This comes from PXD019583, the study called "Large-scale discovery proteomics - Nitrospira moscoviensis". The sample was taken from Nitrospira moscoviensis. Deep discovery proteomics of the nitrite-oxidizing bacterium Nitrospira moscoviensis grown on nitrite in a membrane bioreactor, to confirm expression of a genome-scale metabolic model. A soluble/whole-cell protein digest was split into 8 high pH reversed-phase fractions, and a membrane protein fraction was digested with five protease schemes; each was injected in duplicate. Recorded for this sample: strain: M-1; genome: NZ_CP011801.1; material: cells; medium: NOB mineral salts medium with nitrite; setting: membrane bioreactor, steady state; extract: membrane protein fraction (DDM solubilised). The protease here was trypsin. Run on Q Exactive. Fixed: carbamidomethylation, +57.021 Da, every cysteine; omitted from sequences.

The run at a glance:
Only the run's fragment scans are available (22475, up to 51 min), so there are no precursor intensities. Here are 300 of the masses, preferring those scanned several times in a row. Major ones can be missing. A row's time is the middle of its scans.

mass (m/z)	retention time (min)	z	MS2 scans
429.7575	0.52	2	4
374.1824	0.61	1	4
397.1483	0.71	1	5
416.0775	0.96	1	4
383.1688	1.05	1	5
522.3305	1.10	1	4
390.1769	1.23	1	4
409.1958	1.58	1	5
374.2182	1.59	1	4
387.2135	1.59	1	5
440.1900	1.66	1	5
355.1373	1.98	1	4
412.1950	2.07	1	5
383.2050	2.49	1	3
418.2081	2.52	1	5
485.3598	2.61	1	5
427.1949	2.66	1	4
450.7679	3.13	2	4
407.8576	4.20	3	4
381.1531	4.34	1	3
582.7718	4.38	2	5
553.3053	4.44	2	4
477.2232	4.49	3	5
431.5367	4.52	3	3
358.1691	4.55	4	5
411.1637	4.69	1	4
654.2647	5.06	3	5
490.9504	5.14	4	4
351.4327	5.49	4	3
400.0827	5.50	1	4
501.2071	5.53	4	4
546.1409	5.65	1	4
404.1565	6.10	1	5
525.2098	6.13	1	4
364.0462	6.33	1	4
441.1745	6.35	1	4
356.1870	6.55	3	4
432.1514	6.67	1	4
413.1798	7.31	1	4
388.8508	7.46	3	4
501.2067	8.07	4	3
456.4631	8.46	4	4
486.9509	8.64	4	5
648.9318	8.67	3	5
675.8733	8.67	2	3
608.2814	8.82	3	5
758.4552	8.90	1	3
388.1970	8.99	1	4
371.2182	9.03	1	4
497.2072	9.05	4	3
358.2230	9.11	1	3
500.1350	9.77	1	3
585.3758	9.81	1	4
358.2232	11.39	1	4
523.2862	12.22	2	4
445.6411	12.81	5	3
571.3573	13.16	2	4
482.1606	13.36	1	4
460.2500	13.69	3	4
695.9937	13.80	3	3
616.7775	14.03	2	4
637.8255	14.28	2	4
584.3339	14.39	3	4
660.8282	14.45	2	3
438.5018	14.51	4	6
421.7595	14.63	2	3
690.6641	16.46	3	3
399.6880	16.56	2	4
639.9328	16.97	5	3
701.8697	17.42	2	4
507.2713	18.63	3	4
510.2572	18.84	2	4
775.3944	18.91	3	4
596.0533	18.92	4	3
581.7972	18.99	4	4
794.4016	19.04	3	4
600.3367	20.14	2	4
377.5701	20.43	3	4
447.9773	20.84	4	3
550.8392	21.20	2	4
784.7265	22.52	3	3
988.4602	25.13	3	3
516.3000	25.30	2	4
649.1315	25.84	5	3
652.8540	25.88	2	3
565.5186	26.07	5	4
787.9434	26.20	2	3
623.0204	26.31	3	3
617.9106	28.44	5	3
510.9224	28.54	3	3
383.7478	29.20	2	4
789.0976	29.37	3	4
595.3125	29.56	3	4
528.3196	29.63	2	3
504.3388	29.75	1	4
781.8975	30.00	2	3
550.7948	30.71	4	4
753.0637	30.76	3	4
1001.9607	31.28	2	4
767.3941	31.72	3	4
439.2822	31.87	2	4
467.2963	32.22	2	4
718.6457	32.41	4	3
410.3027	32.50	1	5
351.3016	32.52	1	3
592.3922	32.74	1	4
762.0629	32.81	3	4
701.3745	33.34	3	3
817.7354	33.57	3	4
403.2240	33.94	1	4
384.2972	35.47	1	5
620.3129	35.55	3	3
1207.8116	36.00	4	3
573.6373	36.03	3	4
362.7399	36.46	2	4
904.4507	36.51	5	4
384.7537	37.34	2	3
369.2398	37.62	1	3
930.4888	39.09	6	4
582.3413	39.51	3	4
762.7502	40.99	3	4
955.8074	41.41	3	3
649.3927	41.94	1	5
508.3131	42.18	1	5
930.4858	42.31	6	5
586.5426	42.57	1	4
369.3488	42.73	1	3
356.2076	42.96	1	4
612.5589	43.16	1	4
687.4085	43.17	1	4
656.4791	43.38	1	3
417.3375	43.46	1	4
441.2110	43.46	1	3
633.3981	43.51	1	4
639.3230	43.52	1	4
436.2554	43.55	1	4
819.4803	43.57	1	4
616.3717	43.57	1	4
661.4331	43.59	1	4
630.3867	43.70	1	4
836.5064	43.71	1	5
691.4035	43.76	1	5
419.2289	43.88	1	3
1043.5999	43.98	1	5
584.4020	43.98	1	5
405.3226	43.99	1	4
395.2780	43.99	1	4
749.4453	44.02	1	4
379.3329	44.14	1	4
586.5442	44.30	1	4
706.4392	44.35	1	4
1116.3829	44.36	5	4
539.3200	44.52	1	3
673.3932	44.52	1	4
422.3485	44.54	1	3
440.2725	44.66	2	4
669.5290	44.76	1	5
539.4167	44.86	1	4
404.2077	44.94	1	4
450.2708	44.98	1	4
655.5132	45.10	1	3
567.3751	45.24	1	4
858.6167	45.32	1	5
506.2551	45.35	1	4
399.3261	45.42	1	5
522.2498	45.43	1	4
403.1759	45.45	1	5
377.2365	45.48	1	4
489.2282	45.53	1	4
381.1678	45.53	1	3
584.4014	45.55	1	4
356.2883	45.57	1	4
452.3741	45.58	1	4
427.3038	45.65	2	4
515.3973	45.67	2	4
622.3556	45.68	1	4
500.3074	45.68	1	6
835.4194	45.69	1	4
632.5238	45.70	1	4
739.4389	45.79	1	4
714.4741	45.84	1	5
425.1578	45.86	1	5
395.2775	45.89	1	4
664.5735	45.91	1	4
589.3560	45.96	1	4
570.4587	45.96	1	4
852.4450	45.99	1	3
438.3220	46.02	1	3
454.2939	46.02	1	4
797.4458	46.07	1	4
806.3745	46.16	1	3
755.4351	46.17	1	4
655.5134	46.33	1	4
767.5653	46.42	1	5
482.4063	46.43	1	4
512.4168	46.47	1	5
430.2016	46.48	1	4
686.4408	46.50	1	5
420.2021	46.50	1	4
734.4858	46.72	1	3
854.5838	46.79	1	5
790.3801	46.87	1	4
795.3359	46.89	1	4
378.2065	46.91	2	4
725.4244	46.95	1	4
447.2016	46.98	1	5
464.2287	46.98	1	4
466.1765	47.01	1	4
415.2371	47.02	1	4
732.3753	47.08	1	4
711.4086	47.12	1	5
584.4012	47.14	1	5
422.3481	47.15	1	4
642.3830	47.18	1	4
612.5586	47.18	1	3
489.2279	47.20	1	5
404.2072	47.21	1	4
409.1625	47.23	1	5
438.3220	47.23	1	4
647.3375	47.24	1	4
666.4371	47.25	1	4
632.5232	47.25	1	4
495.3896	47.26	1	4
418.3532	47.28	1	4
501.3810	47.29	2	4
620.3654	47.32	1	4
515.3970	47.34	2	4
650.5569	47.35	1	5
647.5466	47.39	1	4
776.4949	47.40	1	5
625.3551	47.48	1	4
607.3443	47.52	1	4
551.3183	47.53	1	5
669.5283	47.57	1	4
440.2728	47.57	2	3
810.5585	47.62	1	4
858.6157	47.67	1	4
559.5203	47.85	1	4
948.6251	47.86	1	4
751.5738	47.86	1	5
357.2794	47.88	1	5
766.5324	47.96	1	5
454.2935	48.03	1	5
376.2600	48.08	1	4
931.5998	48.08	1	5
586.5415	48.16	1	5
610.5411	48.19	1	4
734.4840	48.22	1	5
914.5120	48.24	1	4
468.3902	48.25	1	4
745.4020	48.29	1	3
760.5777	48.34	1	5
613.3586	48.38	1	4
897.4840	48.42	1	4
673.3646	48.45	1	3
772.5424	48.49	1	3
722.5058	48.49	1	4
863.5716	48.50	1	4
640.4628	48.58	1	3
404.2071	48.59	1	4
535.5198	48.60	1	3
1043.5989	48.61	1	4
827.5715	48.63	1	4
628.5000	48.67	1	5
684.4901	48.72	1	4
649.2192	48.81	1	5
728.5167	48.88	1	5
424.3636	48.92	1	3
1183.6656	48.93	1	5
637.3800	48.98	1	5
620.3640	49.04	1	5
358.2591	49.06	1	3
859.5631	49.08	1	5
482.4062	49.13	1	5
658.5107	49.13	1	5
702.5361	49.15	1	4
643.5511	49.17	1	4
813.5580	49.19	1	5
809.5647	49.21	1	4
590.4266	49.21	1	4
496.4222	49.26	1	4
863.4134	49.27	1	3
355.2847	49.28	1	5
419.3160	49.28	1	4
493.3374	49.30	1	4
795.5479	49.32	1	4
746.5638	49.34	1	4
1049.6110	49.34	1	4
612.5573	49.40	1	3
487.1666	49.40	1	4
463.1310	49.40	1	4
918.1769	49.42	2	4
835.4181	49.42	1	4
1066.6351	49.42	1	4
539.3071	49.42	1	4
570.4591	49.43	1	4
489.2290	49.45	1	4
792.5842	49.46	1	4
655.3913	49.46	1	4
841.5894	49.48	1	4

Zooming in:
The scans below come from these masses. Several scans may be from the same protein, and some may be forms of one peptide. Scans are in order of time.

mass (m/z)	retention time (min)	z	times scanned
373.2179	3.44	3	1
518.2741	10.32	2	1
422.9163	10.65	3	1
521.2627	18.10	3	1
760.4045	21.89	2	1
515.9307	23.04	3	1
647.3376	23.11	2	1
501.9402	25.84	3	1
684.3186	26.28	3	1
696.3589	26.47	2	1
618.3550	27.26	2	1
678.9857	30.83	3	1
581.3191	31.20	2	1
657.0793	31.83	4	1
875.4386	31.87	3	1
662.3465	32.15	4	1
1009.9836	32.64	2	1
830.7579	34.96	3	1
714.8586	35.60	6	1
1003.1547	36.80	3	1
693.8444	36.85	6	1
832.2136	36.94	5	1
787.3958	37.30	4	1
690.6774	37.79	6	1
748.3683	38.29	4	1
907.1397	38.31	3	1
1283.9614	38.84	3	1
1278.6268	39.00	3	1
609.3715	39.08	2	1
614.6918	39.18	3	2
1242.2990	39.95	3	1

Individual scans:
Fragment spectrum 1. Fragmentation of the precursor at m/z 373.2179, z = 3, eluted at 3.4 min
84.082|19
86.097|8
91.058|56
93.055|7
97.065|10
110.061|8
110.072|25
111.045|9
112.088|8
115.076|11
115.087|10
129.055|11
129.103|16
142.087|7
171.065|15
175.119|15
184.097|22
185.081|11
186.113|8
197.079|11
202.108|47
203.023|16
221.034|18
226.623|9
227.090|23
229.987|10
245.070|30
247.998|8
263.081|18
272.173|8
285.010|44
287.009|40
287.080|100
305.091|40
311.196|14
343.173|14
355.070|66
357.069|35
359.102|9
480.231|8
Peptide call: ADRHPLRPR
Conf.: 90%
Protein: 1,4-alpha-glucan branching enzyme GlgB (glgB, A0A0K2GH17)
Fragment matches: 86.097: L/I immonium, 110.072: H immonium, 112.088: R-NH3 immonium, 175.119: y1, 272.173: y2, 311.196: y5-NH3^2, 343.173: b3, 480.231: b4

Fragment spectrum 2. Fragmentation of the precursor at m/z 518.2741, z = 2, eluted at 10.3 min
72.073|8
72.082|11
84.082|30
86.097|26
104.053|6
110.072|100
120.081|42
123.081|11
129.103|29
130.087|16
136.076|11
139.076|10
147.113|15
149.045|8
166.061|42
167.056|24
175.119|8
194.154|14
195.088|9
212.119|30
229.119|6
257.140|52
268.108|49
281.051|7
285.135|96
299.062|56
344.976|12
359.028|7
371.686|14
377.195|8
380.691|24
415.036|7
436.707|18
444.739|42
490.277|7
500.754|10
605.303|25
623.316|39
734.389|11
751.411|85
Peptide call: FHGYRIDK
Conf.: 90%
Protein: 1,4-alpha-glucan branching enzyme GlgB (glgB, A0A0K2GH17)
Fragment matches: 84.082: K-NH3 immonium, 86.097: L/I immonium, 110.072: H immonium, 120.081: F immonium, 129.103: y1-H2O, 130.087: y1-NH3, 136.076: Y immonium, 147.113: y1, 195.088: internal HG, 229.119: internal ID, 257.140: a2, 285.135: b2, 377.195: internal GYR, 436.707: b7-NH3^2, 444.739: y7^2, 490.277: internal GYRI, 734.389: y6-NH3, 751.411: y6

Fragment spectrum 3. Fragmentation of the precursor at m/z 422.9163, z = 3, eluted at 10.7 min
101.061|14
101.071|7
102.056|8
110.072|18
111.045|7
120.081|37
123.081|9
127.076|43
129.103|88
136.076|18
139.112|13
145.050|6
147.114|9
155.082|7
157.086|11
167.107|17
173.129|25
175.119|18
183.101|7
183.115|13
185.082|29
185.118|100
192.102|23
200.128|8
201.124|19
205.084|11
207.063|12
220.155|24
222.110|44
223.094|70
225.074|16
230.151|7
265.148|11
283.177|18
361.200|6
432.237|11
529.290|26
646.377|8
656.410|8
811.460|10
Peptide call: EVVKPGKPAWR
Conf.: 90%
Protein: Dephospho-CoA kinase (coaE, A0A0K2G924)
Fragment matches: 102.056: a1, 175.119: y1, 201.124: a2, 265.148: y4^2, 361.200: y2, 432.237: y3, 529.290: y4, 811.460: y7

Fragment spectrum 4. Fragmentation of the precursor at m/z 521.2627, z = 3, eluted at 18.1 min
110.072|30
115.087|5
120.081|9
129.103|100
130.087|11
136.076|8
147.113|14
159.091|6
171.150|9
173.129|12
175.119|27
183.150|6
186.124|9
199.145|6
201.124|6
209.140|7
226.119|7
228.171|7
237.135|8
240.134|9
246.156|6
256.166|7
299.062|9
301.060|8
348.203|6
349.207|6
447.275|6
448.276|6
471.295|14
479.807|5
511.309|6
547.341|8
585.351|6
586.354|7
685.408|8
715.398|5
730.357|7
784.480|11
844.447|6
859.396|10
Peptide call: GSLLGKM[+15.9949]PGDEWQK
Conf.: 60%
Protein: 1,4-alpha-glucan branching enzyme GlgB (glgB, A0A0K2GH17), if the peptide is right
Fragment matches: 129.103: y1-H2O, 130.087: y1-NH3, 147.113: y1, 159.091: W immonium, 240.134: b3-H2O, 859.396: y7

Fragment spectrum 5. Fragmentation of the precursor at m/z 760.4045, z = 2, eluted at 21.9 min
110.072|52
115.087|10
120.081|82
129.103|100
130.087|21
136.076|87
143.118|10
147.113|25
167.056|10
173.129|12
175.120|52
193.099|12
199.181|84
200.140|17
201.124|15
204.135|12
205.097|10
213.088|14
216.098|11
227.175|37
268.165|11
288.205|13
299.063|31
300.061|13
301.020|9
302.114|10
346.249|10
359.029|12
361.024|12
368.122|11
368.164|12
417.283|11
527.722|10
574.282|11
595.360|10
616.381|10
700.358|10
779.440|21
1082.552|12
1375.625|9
Peptide call: LLFGYM[+15.9949]YAQAAKK
Conf.: 99%
Protein: 1,4-alpha-glucan branching enzyme GlgB (glgB, A0A0K2GH17)
Fragment matches: 120.081: F immonium, 129.103: y1-H2O, 130.087: y1-NH3, 136.076: Y immonium, 147.113: y1, 199.181: a2, 200.140: internal AK, 205.097: internal FG, 227.175: b2, 346.249: y3, 368.164: internal FGY, 417.283: y4, 616.381: y6, 779.440: y7

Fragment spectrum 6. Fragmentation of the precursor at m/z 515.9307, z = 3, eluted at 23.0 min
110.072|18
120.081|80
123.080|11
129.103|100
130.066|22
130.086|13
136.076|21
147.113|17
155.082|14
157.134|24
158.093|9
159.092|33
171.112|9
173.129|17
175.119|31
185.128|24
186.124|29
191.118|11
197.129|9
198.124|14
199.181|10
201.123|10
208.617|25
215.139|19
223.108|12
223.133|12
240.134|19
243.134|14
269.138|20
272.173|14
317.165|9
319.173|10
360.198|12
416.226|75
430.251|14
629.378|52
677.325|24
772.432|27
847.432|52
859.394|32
Peptide call: GSLLGKMPGDEWQK
Conf.: 60%
Protein: 1,4-alpha-glucan branching enzyme GlgB (glgB, A0A0K2GH17), if the peptide is right
Fragment matches: 129.103: y1-H2O, 130.086: y1-NH3, 147.113: y1, 159.092: W immonium, 240.134: b3-H2O, 859.394: y7

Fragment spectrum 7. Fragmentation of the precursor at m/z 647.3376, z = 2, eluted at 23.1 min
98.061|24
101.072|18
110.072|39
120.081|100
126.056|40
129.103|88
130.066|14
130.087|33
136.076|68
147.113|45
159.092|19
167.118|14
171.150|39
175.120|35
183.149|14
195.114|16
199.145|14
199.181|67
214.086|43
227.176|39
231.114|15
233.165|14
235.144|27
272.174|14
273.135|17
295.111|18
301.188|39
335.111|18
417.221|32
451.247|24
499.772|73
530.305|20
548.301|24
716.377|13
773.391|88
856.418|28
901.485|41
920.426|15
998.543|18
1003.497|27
Peptide call: LLFM[+15.9949]GGEIGQGR
Conf.: 99%
Protein: 1,4-alpha-glucan branching enzyme GlgB (glgB, A0A0K2GH17)
Fragment matches: 101.072: Q immonium, 120.081: F immonium, 175.120: y1, 199.181: a2, 227.176: b2, 417.221: y4, 530.305: y5, 773.391: y8, 920.426: y9, 1003.497: y10-CH4SO

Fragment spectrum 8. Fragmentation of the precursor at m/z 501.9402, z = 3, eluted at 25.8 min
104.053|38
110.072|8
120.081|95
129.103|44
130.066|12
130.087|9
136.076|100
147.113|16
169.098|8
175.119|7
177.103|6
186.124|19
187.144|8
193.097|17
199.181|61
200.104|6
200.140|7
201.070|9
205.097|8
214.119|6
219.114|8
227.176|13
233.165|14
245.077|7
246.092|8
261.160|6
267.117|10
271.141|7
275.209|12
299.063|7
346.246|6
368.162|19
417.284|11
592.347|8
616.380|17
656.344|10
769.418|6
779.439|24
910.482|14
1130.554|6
Compared with scan 5, this peptide measures about 16.00 Da lighter. Recurring here: that scan's b2, y1, y3, y4, y6 and y7.
Peptide call: LLFGYMYAQAAKK
Conf.: 99%
Protein: 1,4-alpha-glucan branching enzyme GlgB (glgB, A0A0K2GH17)
Fragment matches: 104.053: M immonium, 120.081: F immonium, 129.103: y1-H2O, 130.087: y1-NH3, 136.076: Y immonium, 147.113: y1, 177.103: internal FG-CO, 199.181: a2, 200.104: internal AQ, 200.140: internal AK, 205.097: internal FG, 227.176: b2, 233.165: internal LF-CO, 261.160: internal LF, 271.141: internal AQA, 275.209: y2, 346.246: y3, 368.162: internal FGY, 417.284: y4, 616.380: y6, 779.439: y7, 910.482: y8, 1130.554: y10

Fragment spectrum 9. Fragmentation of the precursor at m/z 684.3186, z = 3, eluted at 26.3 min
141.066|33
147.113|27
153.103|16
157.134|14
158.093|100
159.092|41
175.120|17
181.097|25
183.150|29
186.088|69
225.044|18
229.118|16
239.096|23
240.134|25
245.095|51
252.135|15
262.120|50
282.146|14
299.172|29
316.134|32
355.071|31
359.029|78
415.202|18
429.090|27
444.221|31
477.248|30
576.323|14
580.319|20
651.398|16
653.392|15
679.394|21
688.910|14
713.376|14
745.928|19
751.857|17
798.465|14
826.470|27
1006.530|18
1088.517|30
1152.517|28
Peptide call: NALDAPM[+15.9949]AVYEM[+15.9949]HVGSWK
Conf.: 90%
Protein: 1,4-alpha-glucan branching enzyme GlgB (glgB, A0A0K2GH17)
Fragment matches: 147.113: y1, 158.093: a2, 159.092: W immonium, 186.088: b2, 282.146: b3-NH3, 299.172: b3, 316.134: internal APM[+15.9949], 415.202: internal PM[+15.9949]AV, 477.248: y4, 713.376: y6, 1088.517: y9-CH4SO, 1152.517: y9

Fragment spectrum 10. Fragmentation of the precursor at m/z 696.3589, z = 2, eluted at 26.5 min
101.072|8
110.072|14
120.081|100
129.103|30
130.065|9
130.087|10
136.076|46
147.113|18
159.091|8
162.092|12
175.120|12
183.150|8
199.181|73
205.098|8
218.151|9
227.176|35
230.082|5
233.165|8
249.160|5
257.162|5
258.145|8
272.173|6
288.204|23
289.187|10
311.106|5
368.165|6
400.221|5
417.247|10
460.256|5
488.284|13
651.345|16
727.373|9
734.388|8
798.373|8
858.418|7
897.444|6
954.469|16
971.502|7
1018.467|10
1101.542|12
Compared with scan 5, the neutral mass is about 128.09 Da lighter. Recurring here: that scan's b2 and y1. Moved by the same mass: that scan's y3 to 218.151 (y2 here), y4 to 289.187 (y3 here), y6 to 488.284 (y5 here), y7 to 651.345 (y6 here).
Peptide call: LLFGYM[+15.9949]YAQAAK
Conf.: 99%
Protein: 1,4-alpha-glucan branching enzyme GlgB (glgB, A0A0K2GH17)
Fragment matches: 101.072: Q immonium, 120.081: F immonium, 129.103: y1-H2O, 130.087: y1-NH3, 136.076: Y immonium, 147.113: y1, 199.181: a2, 205.098: internal FG, 218.151: y2, 227.176: b2, 289.187: y3, 311.106: internal YM[+15.9949], 400.221: y4-NH3, 417.247: y4, 488.284: y5, 651.345: y6, 734.388: y7-CH4SO, 897.444: y8-CH4SO, 954.469: y9-CH4SO, 1018.467: y9, 1101.542: y10-CH4SO

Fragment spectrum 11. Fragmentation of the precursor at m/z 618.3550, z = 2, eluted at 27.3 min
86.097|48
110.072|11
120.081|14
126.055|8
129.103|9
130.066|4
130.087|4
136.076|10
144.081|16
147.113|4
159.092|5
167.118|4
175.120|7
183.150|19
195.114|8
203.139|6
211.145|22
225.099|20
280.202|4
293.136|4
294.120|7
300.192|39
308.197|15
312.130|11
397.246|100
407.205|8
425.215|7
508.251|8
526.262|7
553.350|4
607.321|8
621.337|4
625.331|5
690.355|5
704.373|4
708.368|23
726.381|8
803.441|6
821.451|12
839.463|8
Peptide call: SHSITVTLPPLA
Conf.: 99%
Protein: 1,4-alpha-glucan branching enzyme GlgB (glgB, A0A0K2GH17)
Fragment matches: 86.097: L/I immonium, 110.072: H immonium, 167.118: internal PP-CO, 183.150: internal LP-CO, 195.114: internal PP, 203.139: y2, 211.145: internal LP, 225.099: b2, 294.120: b3-H2O, 300.192: y3, 308.197: internal LPP, 312.130: b3, 397.246: y4, 407.205: b4-H2O, 425.215: b4, 508.251: b5-H2O, 526.262: b5, 607.321: b6-H2O, 625.331: b6, 708.368: b7-H2O, 726.381: b7, 821.451: b8-H2O, 839.463: b8

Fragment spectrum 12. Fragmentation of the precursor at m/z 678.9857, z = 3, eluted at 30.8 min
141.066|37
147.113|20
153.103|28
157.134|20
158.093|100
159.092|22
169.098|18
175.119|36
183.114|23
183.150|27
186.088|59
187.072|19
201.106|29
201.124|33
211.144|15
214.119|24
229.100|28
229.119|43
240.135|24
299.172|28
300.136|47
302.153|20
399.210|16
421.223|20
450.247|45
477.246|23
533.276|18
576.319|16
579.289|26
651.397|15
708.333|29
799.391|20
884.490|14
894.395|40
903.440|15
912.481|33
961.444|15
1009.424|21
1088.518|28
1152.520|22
Relative to scan 9, the neutral mass is about 16.00 Da lighter. The peaks in common include scan 9's b2, b3, y1, y4 and y9.
Peptide call: NALDAPMAVYEM[+15.9949]HVGSWK
Conf.: 85%
Protein: 1,4-alpha-glucan branching enzyme GlgB (glgB, A0A0K2GH17)
Fragment matches: 147.113: y1, 158.093: a2, 159.092: W immonium, 186.088: b2, 299.172: b3, 300.136: internal APM, 302.153: internal MAV, 399.210: internal PMAV, 477.246: y4, 576.319: y5, 1088.518: y9-CH4SO, 1152.520: y9

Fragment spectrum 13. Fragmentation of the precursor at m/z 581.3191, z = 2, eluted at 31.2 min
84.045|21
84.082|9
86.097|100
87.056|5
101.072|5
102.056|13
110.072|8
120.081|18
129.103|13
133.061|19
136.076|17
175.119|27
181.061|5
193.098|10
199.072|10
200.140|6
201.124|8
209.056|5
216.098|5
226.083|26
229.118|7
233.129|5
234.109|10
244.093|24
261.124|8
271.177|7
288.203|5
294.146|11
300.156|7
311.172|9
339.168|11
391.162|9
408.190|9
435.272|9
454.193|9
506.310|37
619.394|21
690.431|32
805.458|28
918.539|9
Peptide call: ENLDAIAFLR
Conf.: 99%
Protein: 1,4-alpha-glucan branching enzyme GlgB (glgB, A0A0K2GH17)
Fragment matches: 84.045: E-H2O immonium, 86.097: L/I immonium, 87.056: N immonium, 102.056: a1, 120.081: F immonium, 175.119: y1, 201.124: internal LD-CO, 216.098: a2, 226.083: b2-H2O, 229.118: internal LD, 244.093: b2, 271.177: y2-NH3, 288.203: y2, 300.156: internal LDA, 339.168: b3-H2O, 435.272: y3, 454.193: b4-H2O, 506.310: y4, 619.394: y5, 690.431: y6, 805.458: y7, 918.539: y8

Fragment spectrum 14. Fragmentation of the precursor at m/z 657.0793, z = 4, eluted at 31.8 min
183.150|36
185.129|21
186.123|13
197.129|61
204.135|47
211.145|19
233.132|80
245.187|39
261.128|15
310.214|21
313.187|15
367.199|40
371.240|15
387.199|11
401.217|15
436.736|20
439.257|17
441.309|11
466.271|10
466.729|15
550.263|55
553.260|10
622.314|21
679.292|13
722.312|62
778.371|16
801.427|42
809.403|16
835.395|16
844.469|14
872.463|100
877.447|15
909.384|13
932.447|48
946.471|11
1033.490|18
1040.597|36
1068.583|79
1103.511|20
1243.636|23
Peptide call: M[+15.9949]LYAFHENFVLPLSHDEVVYGK selected as M+1
Conf.: 90%
Protein: 1,4-alpha-glucan branching enzyme GlgB (glgB, A0A0K2GH17)
Fragment matches: 186.123: y2-H2O, 197.129: b2-CH4SO, 204.135: y2, 233.132: a2, 261.128: b2, 310.214: internal VLP, 367.199: y3, 466.271: y4, 550.263: internal PLSHD, 622.314: y11^2, 809.403: y7, 946.471: y8, 1033.490: y9, 1243.636: y11

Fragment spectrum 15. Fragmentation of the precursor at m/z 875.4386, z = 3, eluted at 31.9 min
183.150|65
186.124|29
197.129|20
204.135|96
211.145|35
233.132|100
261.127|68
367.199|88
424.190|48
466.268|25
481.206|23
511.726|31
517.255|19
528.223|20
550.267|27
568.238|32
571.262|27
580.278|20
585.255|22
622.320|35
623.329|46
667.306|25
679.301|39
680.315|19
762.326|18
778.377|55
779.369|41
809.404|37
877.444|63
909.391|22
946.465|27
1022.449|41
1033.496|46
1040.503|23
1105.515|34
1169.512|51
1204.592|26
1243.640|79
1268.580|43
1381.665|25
Peptide call: M[+15.9949]LYAFHENFVLPLSHDEVVYGK
Conf.: 99%
Protein: 1,4-alpha-glucan branching enzyme GlgB (glgB, A0A0K2GH17)
Fragment matches: 183.150: internal LP-CO, 186.124: y2-H2O, 197.129: b2-CH4SO, 204.135: y2, 211.145: internal LP, 233.132: a2, 261.127: b2, 367.199: y3, 424.190: b3, 466.268: y4, 481.206: internal HDEV, 511.726: b8^2, 517.255: y9^2, 528.223: internal FHEN, 550.267: internal PLSHD, 585.255: b9^2, 622.320: y11^2, 809.404: y7, 946.465: y8, 1022.449: b8, 1033.496: y9, 1105.515: b9-CH4SO, 1169.512: b9, 1243.640: y11, 1268.580: b10, 1381.665: b11

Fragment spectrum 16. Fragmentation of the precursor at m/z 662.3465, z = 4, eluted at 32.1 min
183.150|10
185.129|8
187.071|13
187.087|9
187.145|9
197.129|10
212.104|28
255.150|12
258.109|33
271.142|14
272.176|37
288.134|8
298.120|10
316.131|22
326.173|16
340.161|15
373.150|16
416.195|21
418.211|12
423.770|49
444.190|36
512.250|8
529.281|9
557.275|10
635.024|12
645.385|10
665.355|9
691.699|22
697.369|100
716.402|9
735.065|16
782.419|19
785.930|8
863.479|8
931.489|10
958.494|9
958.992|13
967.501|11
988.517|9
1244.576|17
Peptide call: AGEWIPNQYGGRENLDAIAFLRR
Conf.: 60%
Protein: 1,4-alpha-glucan branching enzyme GlgB (glgB, A0A0K2GH17), if the peptide is right
Fragment matches: 185.129: internal AI, 187.071: internal GE, 212.104: internal PN, 258.109: b3, 288.134: internal EW-CO, 298.120: internal EW-H2O, 316.131: internal EW, 340.161: internal PNQ, 373.150: internal GEW, 416.195: a4, 423.770: y7^2, 444.190: b4, 529.281: a5, 557.275: b5, 645.385: y5-NH3, 697.369: y18^3, 735.065: y19^3, 785.930: y14-NH3^2, 931.489: y16-NH3^2, 988.517: y17-NH3^2

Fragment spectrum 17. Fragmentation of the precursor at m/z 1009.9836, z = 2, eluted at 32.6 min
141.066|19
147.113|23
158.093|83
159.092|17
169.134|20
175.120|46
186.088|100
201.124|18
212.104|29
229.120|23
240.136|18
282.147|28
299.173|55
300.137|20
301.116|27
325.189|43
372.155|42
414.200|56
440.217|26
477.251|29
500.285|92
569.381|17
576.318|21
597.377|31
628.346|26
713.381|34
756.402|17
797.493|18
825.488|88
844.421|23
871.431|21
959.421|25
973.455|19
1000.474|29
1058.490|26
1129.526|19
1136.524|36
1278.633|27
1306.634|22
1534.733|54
Relative to scan 12, this peptide measures about 15.98 Da lighter. Recurring here: scan 12's b2, b3, y1, y4 and y5. Shifted by that mass: scan 12's y9 to 1136.524.
Peptide call: NALDAPMAVYEMHVGSWK
Conf.: 99%
Protein: 1,4-alpha-glucan branching enzyme GlgB (glgB, A0A0K2GH17)
Fragment matches: 147.113: y1, 158.093: a2, 159.092: W immonium, 186.088: b2, 201.124: internal LD-CO, 229.120: internal LD, 282.147: b3-NH3, 299.173: b3, 300.137: internal APM, 414.200: b4, 477.251: y4, 576.318: y5, 713.381: y6, 844.421: y7, 973.455: y8, 1136.524: y9, 1306.634: y11, 1534.733: y13

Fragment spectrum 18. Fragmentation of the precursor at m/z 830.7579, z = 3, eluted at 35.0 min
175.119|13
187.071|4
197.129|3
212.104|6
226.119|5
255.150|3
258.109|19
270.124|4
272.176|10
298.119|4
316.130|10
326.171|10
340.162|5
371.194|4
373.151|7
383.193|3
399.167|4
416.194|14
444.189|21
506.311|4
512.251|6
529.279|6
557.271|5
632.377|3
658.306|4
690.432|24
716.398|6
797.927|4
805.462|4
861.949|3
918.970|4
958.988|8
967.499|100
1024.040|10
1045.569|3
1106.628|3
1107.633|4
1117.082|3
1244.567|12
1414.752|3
Against scan 13, the neutral mass is about 1328.63 Da heavier. Shared peaks include that scan's y1, y4, y6 and y7.
Peptide call: AGEWIPNQYGGRENLDAIAFLR
Conf.: 99%
Protein: 1,4-alpha-glucan branching enzyme GlgB (glgB, A0A0K2GH17)
Fragment matches: 175.119: y1, 187.071: internal GE, 212.104: internal PN, 258.109: b3, 298.119: internal EW-H2O, 316.130: internal EW, 340.162: internal PNQ, 371.194: internal DAIA, 373.151: internal GEW, 416.194: a4, 444.189: b4, 506.311: y4, 529.279: a5, 557.271: b5, 690.432: y6, 716.398: y13^2, 797.927: y14^2, 805.462: y7, 861.949: y15^2, 918.970: y16^2, 958.988: y17-NH3^2, 967.499: y17^2, 1024.040: y18^2, 1117.082: y19^2, 1414.752: y13-NH3

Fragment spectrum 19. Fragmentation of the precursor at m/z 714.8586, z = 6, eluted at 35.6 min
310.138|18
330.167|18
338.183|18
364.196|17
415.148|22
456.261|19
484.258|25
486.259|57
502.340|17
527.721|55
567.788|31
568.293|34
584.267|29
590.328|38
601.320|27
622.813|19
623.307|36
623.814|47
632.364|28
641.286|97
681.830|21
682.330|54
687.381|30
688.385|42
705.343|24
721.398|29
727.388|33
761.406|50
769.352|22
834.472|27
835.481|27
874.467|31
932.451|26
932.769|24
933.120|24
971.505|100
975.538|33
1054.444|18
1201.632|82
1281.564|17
Peptide call: KLLFM[+15.9949]GGEIGQGREWAHDHSVEWDLLQYPFHSSLQR selected as M+1
Conf.: 55%
Protein: 1,4-alpha-glucan branching enzyme GlgB (glgB, A0A0K2GH17), if the peptide is right
Fragment matches: 364.196: y6^2, 486.259: y8^2, 502.340: b4, 567.788: y9^2, 568.293: y9^2 iso1, 590.328: y5, 622.813: y10-H2O^2, 623.307: y10-NH3^2, 623.814: y10-NH3^2 iso1, 688.385: b6-H2O, 727.388: y6, 874.467: y7, 932.451: b24^3, 971.505: y8

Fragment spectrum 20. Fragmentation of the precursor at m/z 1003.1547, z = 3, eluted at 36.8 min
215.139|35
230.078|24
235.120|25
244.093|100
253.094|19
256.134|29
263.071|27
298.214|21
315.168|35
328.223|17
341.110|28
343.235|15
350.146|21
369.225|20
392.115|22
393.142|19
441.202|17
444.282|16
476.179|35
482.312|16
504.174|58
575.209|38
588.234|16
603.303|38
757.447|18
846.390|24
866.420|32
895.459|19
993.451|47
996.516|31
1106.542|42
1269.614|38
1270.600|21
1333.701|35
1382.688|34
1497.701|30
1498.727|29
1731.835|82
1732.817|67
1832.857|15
Peptide call: GADVM[+15.9949]DEITILTPHDLYLFNEGSHFR selected as M+1
Conf.: 90%
Protein: 1,4-alpha-glucan branching enzyme GlgB (glgB, A0A0K2GH17)
Fragment matches: 244.093: b3, 328.223: internal ITI, 350.146: internal PHD, 392.115: internal M[+15.9949]DE, 603.303: y5, 846.390: y7, 866.420: y14^2, 993.451: y8, 1106.542: y9, 1269.614: y10, 1382.688: y11, 1731.835: y14

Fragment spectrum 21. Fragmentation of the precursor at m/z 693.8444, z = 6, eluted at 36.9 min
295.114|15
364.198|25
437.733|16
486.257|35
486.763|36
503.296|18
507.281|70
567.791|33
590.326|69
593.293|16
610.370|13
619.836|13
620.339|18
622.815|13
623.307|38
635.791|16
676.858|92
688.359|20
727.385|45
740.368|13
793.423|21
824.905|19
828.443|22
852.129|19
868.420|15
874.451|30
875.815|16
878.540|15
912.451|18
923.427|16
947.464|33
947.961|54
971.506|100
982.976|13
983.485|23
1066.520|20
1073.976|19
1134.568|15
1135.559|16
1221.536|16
Peptide call: LLFM[+15.9949]GGEIGQGREWAHDHSVEWDLLQYPFHSSLQR selected as M+3
Conf.: 55%
Protein: 1,4-alpha-glucan branching enzyme GlgB (glgB, A0A0K2GH17), if the peptide is right
Fragment matches: 295.114: internal FM[+15.9949], 364.198: y6^2, 437.733: y7^2, 486.257: y8^2, 486.763: y8^2 iso1, 503.296: y4, 567.791: y9^2, 590.326: y5, 622.815: y10-H2O^2, 623.307: y10-NH3^2, 688.359: y11^2, 727.385: y6, 874.451: y7, 971.506: y8, 1134.568: y9

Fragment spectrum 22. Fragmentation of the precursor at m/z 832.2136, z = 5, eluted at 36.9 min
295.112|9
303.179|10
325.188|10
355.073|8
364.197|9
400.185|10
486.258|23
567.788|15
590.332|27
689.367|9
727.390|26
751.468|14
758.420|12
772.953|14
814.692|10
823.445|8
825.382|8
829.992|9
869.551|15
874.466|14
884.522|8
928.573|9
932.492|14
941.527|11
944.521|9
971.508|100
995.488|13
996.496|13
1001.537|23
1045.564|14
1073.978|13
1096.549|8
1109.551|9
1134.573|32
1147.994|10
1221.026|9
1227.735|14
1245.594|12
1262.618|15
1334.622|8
Peptide call: LLFM[+15.9949]GGEIGQGREWAHDHSVEWDLLQYPFHSSLQR selected as M+2
Conf.: 55%
Protein: 1,4-alpha-glucan branching enzyme GlgB (glgB, A0A0K2GH17), if the peptide is right
Fragment matches: 295.112: internal FM[+15.9949], 303.179: y2, 364.197: y6^2, 486.258: y8^2, 567.788: y9^2, 590.332: y5, 727.390: y6, 874.466: y7, 971.508: y8, 1134.573: y9, 1245.594: y10-NH3, 1262.618: y10

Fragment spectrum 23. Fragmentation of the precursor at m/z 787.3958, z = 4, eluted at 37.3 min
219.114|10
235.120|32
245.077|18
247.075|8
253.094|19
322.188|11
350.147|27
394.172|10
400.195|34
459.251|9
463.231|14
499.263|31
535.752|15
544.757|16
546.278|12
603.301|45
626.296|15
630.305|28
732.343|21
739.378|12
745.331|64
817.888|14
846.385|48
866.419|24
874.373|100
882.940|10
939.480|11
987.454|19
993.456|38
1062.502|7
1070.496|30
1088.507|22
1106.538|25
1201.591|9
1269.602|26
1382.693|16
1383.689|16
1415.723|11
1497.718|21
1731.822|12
Peptide call: RGADVMDEITILTPHDLYLFNEGSHFR
Conf.: 99%
Protein: 1,4-alpha-glucan branching enzyme GlgB (glgB, A0A0K2GH17)
Fragment matches: 235.120: internal PH, 245.077: internal DE, 247.075: internal MD, 253.094: internal HD, 322.188: y2, 350.147: internal PHD, 400.195: b4, 459.251: y3, 463.231: internal PHDL, 499.263: b5, 535.752: b10-H2O^2, 544.757: b10^2, 546.278: y4, 603.301: y5, 626.296: y10-H2O^2, 630.305: b6, 732.343: y6, 739.378: internal PHDLYL, 745.331: b7, 817.888: y13^2, 846.385: y7, 866.419: y14^2, 874.373: b8, 882.940: b16^2, 939.480: b17^2, 987.454: b9, 993.456: y8, 1070.496: b10-H2O, 1088.507: b10, 1106.538: y9, 1201.591: b11, 1269.602: y10, 1382.693: y11, 1383.689: y11 iso1, 1415.723: b13, 1497.718: y12, 1731.822: y14

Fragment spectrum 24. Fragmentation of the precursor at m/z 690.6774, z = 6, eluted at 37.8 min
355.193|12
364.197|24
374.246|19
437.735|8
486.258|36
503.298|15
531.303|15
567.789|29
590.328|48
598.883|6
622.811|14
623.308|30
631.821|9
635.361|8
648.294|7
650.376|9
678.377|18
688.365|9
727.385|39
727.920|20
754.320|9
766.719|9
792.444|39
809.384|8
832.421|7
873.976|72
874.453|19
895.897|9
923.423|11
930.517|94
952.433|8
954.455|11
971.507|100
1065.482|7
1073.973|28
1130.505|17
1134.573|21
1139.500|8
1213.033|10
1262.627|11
Peptide call: LLFMGGEIGQGREWAHDHSVEWDLLQYPFHSSLQR
Conf.: 90%
Protein: 1,4-alpha-glucan branching enzyme GlgB (glgB, A0A0K2GH17)
Fragment matches: 355.193: y6-H2O^2, 364.197: y6^2, 374.246: b3, 437.735: y7^2, 486.258: y8^2, 503.298: y4, 567.789: y9^2, 590.328: y5, 622.811: y10-H2O^2, 623.308: y10-NH3^2, 631.821: y10^2, 688.365: y11^2, 727.385: y6, 874.453: y7, 971.507: y8, 1134.573: y9, 1262.627: y10

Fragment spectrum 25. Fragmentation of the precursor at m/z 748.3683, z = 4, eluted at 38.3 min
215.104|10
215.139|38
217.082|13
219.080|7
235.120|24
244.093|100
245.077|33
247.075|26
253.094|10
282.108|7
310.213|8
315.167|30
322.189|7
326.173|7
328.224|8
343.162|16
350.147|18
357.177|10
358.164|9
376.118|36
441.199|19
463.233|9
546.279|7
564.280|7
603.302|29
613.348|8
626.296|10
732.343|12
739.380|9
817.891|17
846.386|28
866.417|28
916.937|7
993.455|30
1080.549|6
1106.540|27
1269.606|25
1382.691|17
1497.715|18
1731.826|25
Against scan 23, the neutral mass is about 156.11 Da lighter. Shared peaks include that scan's y8, y9, y10, y11, y12, y13^2, y14 and y14^2. Shifted by that mass: scan 23's b5 to 343.162 (b4 here).
Peptide call: GADVMDEITILTPHDLYLFNEGSHFR
Conf.: 99%
Protein: 1,4-alpha-glucan branching enzyme GlgB (glgB, A0A0K2GH17)
Fragment matches: 215.104: internal DV, 215.139: internal IT, 217.082: internal DE-CO, 219.080: internal MD-CO, 235.120: internal PH, 244.093: b3, 245.077: internal DE, 247.075: internal MD, 253.094: internal HD, 310.213: internal ITI-H2O, 315.167: a4, 322.189: y2, 328.224: internal ITI, 343.162: b4, 350.147: internal PHD, 358.164: y6-NH3^2, 376.118: internal MDE, 463.233: internal PHDL, 546.279: y4, 603.302: y5, 626.296: y10-H2O^2, 732.343: y6, 739.380: internal PHDLYL, 817.891: y13^2, 846.386: y7, 866.417: y14^2, 916.937: y15^2, 993.455: y8, 1080.549: y18^2, 1106.540: y9, 1269.606: y10, 1382.691: y11, 1497.715: y12, 1731.826: y14

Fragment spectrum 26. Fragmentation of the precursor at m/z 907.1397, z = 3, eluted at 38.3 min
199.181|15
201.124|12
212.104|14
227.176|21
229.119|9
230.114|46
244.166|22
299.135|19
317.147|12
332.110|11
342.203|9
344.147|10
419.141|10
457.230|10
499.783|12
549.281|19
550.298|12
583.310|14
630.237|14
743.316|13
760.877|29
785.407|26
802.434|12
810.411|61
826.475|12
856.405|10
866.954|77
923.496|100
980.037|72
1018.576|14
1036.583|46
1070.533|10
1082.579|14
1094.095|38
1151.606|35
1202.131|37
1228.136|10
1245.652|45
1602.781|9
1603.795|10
Peptide call: TGASTDDLLLIVCNFTPVPRPNYR
Conf.: 99%
Protein: 1,4-alpha-glucan branching enzyme GlgB (glgB, A0A0K2GH17)
Fragment matches: 199.181: internal LL-CO, 201.124: internal DL-CO, 212.104: b3-H2O, 227.176: internal LL, 229.119: internal DL, 230.114: b3, 299.135: b4-H2O, 317.147: b4, 332.110: internal TDD, 342.203: internal DLL, 344.147: internal DDL, 419.141: internal STDD, 457.230: internal DDLL, 499.783: y8^2, 549.281: y4, 630.237: b7-H2O, 743.316: b8-H2O, 760.877: y12^2, 785.407: y6-NH3, 802.434: y6, 810.411: y13^2, 856.405: b9-H2O, 866.954: y14^2, 923.496: y15^2, 980.037: y16^2, 1036.583: y17^2, 1082.579: b11-H2O, 1094.095: y18^2, 1151.606: y19^2, 1202.131: y20^2, 1245.652: y21^2, 1602.781: b15-H2O, 1603.795: b15-H2O iso1

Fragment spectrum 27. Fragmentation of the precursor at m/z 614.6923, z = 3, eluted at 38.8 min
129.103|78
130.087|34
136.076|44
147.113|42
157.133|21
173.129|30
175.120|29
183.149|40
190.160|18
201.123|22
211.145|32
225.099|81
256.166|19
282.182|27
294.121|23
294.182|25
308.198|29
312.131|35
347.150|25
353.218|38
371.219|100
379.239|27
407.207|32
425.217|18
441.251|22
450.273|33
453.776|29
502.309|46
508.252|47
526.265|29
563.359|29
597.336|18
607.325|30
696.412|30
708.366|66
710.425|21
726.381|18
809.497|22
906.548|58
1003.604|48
Relative to scan 11, the neutral mass is about 606.36 Da heavier. Recurring here: scan 11's b2, b3, b4, b5 and b7. Moved by the same mass: that scan's y2 to 809.497 (y7 here), y3 to 906.548 (y8 here), y4 to 1003.604 (y9 here).
Peptide call: SHSITVTLPPLAALFFK
Conf.: 99%
Protein: 1,4-alpha-glucan branching enzyme GlgB (glgB, A0A0K2GH17)
Fragment matches: 129.103: y1-H2O, 130.087: y1-NH3, 147.113: y1, 173.129: internal SI-CO, 183.149: internal LP-CO, 201.123: internal SI, 211.145: internal LP, 225.099: b2, 256.166: internal LAA, 282.182: internal PLA, 294.121: b3-H2O, 294.182: y2, 308.198: internal LPP, 312.131: b3, 353.218: internal PLAA, 407.207: b4-H2O, 425.217: b4, 441.251: y3, 450.273: internal PPLAA, 453.776: y8^2, 502.309: y9^2, 508.252: b5-H2O, 526.265: b5, 563.359: internal PPLAAL, 607.325: b6-H2O, 696.412: y6, 708.366: b7-H2O, 726.381: b7, 809.497: y7, 906.548: y8, 1003.604: y9

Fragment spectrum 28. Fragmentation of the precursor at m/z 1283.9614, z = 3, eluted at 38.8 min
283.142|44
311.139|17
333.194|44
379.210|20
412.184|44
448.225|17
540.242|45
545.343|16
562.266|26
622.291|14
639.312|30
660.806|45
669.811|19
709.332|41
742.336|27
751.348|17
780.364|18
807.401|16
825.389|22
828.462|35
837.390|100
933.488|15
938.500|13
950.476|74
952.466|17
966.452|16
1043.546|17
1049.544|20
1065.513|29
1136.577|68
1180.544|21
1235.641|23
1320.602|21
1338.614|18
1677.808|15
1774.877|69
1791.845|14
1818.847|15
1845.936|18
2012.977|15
Peptide call: LGAHPM[+15.9949]QSAGVDGTYFAVWAPNAEQVSVIGAFNDWK
Conf.: 90%
Protein: 1,4-alpha-glucan branching enzyme GlgB (glgB, A0A0K2GH17)
Fragment matches: 283.142: internal APN, 311.139: internal YF, 333.194: y2, 379.210: b4, 412.184: internal PNAE, 448.225: y3, 540.242: internal PNAEQ, 562.266: y4, 639.312: internal PNAEQV, 660.806: b14-H2O^2, 669.811: b14^2, 709.332: y5, 742.336: b15-H2O^2, 751.348: b7, 780.364: y6, 837.390: y7, 950.476: y8, 966.452: b10, 1049.544: y9, 1065.513: b11, 1136.577: y10, 1180.544: b12, 1235.641: y11, 1320.602: b14-H2O, 1338.614: b14, 1677.808: y15, 1774.877: y16, 1818.847: b18, 1845.936: y17

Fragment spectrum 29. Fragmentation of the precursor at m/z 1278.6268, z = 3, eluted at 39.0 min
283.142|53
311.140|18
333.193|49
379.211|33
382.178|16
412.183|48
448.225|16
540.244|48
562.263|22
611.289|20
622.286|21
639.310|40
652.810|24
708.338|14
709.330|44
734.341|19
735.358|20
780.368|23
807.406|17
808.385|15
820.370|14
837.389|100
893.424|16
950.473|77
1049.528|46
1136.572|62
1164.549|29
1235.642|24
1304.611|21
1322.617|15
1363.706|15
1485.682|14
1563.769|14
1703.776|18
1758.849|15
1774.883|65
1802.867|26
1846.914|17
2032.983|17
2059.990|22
Against scan 28, this peptide measures about 16.00 Da lighter. Recurring here: scan 28's y4, y5, y6, y7, y8, y10, y11 and y16. Shifted by that mass: scan 28's b7 to 735.358, b11 to 1049.528, b12 to 1164.549, b14 to 1322.617, b18 to 1802.867.
Peptide call: LGAHPMQSAGVDGTYFAVWAPNAEQVSVIGAFNDWK
Conf.: 99%
Protein: 1,4-alpha-glucan branching enzyme GlgB (glgB, A0A0K2GH17)
Fragment matches: 283.142: internal APN, 311.140: internal YF, 333.193: y2, 379.211: b4, 382.178: y6-NH3^2, 412.183: internal PNAE, 448.225: y3, 540.244: internal PNAEQ, 562.263: y4, 611.289: b13^2, 639.310: internal PNAEQV, 652.810: b14-H2O^2, 709.330: y5, 734.341: b15-H2O^2, 735.358: b7, 780.368: y6, 820.370: y7-NH3, 837.389: y7, 893.424: b9, 950.473: y8, 1049.528: b11, 1136.572: y10, 1164.549: b12, 1235.642: y11, 1304.611: b14-H2O, 1322.617: b14, 1363.706: y12, 1485.682: b15, 1563.769: y14, 1703.776: b17, 1774.883: y16, 1802.867: b18, 2059.990: b20

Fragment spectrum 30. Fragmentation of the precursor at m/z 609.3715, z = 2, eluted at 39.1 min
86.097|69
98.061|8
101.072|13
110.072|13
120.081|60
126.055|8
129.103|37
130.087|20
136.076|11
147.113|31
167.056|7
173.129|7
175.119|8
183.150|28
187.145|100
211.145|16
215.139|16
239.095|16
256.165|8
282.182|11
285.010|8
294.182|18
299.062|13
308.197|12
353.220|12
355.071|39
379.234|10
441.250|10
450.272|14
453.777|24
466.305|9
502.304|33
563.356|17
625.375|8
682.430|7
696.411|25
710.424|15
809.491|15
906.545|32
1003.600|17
Compared with scan 27, the neutral mass is about 624.33 Da lighter. Recurring here: scan 27's y2, y3, y6, y7, y8, y8^2, y9 and y9^2.
Peptide call: TLPPLAALFFK
Conf.: 99%
Protein: 1,4-alpha-glucan branching enzyme GlgB (glgB, A0A0K2GH17)
Fragment matches: 86.097: L/I immonium, 120.081: F immonium, 129.103: y1-H2O, 130.087: y1-NH3, 147.113: y1, 183.150: internal LP-CO, 187.145: a2, 211.145: internal LP, 215.139: b2, 256.165: internal LAA, 282.182: internal PLA, 294.182: y2, 308.197: internal LPP, 353.220: internal PLAA, 379.234: internal PPLA, 441.250: y3, 450.272: internal PPLAA, 453.777: y8^2, 466.305: internal PLAAL, 502.304: y9^2, 563.356: internal PPLAAL, 625.375: y5, 696.411: y6, 809.491: y7, 906.545: y8, 1003.600: y9

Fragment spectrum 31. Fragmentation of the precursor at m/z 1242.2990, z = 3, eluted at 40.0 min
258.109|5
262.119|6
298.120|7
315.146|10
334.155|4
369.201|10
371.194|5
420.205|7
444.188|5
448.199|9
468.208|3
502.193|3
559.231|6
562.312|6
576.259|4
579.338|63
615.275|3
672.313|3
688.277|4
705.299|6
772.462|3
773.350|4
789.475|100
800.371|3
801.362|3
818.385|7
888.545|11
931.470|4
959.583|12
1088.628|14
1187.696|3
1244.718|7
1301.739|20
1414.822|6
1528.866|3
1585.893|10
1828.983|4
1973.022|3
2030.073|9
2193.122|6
Peptide call: GGFWQELLNSDATLYGGSGWGNLGGVEAVPIPLHGR
Conf.: 90%
Protein: 1,4-alpha-glucan branching enzyme GlgB (glgB, A0A0K2GH17)
Fragment matches: 258.109: internal QE, 262.119: b3, 315.146: internal WQ, 334.155: internal FW, 369.201: y3, 371.194: internal QEL, 420.205: a4, 444.188: internal WQE, 448.199: b4, 559.231: b5-NH3, 562.312: y5-NH3, 576.259: b5, 579.338: y5, 688.277: b6-NH3, 705.299: b6, 789.475: y7, 800.371: b7-H2O, 801.362: b7-NH3, 818.385: b7, 888.545: y8, 931.470: b8, 959.583: y9, 1088.628: y10, 1187.696: y11, 1244.718: y12, 1301.739: y13, 1414.822: y14, 1528.866: y15, 1585.893: y16, 1828.983: y18, 2030.073: y21, 2193.122: y22

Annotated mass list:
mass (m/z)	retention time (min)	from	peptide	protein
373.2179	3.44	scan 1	ADRHPLRPR	glgB
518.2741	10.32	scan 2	FHGYRIDK	glgB
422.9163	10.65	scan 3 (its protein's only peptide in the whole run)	EVVKPGKPAWR	coaE (rests on one peptide)
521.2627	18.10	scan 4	GSLLGKM[+15.9949]PGDEWQK (uncertain)	glgB, if the peptide is right
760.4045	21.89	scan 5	LLFGYM[+15.9949]YAQAAKK	glgB
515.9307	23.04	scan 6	GSLLGKMPGDEWQK (uncertain)	glgB, if the peptide is right
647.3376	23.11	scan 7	LLFM[+15.9949]GGEIGQGR	glgB
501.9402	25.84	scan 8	LLFGYMYAQAAKK	glgB
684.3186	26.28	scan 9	NALDAPM[+15.9949]AVYEM[+15.9949]HVGSWK	glgB
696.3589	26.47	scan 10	LLFGYM[+15.9949]YAQAAK	glgB
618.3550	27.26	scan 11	SHSITVTLPPLA	glgB
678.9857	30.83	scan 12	NALDAPMAVYEM[+15.9949]HVGSWK	glgB
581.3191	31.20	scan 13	ENLDAIAFLR	glgB
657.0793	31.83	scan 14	M[+15.9949]LYAFHENFVLPLSHDEVVYGK selected as M+1	glgB
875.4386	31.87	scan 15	M[+15.9949]LYAFHENFVLPLSHDEVVYGK	glgB
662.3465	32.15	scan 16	AGEWIPNQYGGRENLDAIAFLRR (uncertain)	glgB, if the peptide is right
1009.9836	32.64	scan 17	NALDAPMAVYEMHVGSWK	glgB
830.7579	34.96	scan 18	AGEWIPNQYGGRENLDAIAFLR	glgB
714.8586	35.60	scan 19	KLLFM[+15.9949]GGEIGQGREWAHDHSVEWDLLQYPFHSSLQR selected as M+1 (uncertain)	glgB, if the peptide is right
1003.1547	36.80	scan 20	GADVM[+15.9949]DEITILTPHDLYLFNEGSHFR selected as M+1	glgB
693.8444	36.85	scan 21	LLFM[+15.9949]GGEIGQGREWAHDHSVEWDLLQYPFHSSLQR selected as M+3 (uncertain)	glgB, if the peptide is right
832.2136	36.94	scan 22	LLFM[+15.9949]GGEIGQGREWAHDHSVEWDLLQYPFHSSLQR selected as M+2 (uncertain)	glgB, if the peptide is right
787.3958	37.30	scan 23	RGADVMDEITILTPHDLYLFNEGSHFR	glgB
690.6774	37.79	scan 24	LLFMGGEIGQGREWAHDHSVEWDLLQYPFHSSLQR	glgB
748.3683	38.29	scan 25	GADVMDEITILTPHDLYLFNEGSHFR	glgB
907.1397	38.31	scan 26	TGASTDDLLLIVCNFTPVPRPNYR	glgB
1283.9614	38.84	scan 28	LGAHPM[+15.9949]QSAGVDGTYFAVWAPNAEQVSVIGAFNDWK	glgB
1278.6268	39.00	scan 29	LGAHPMQSAGVDGTYFAVWAPNAEQVSVIGAFNDWK	glgB
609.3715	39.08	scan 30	TLPPLAALFFK	glgB
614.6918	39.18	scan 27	SHSITVTLPPLAALFFK	glgB
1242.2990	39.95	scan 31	GGFWQELLNSDATLYGGSGWGNLGGVEAVPIPLHGR	glgB

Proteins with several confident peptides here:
- Scans 1, 2, 5, 7, 8, 9, 10, 11, 12, 13, 14, 15, 17, 18, 20, 23, 24, 25, 26, 27, 28, 29, 30 and 31: 18 peptides of 1,4-alpha-glucan branching enzyme GlgB (glgB, A0A0K2GH17). These scans cover residues 6-32, 37-81, 108-115, 153-170, 336-357, 428-449, 469-516, 559-582 and 588-640 of its 645 residues. Scans 4, 6, 16, 19, 21 and 22 may belong here too.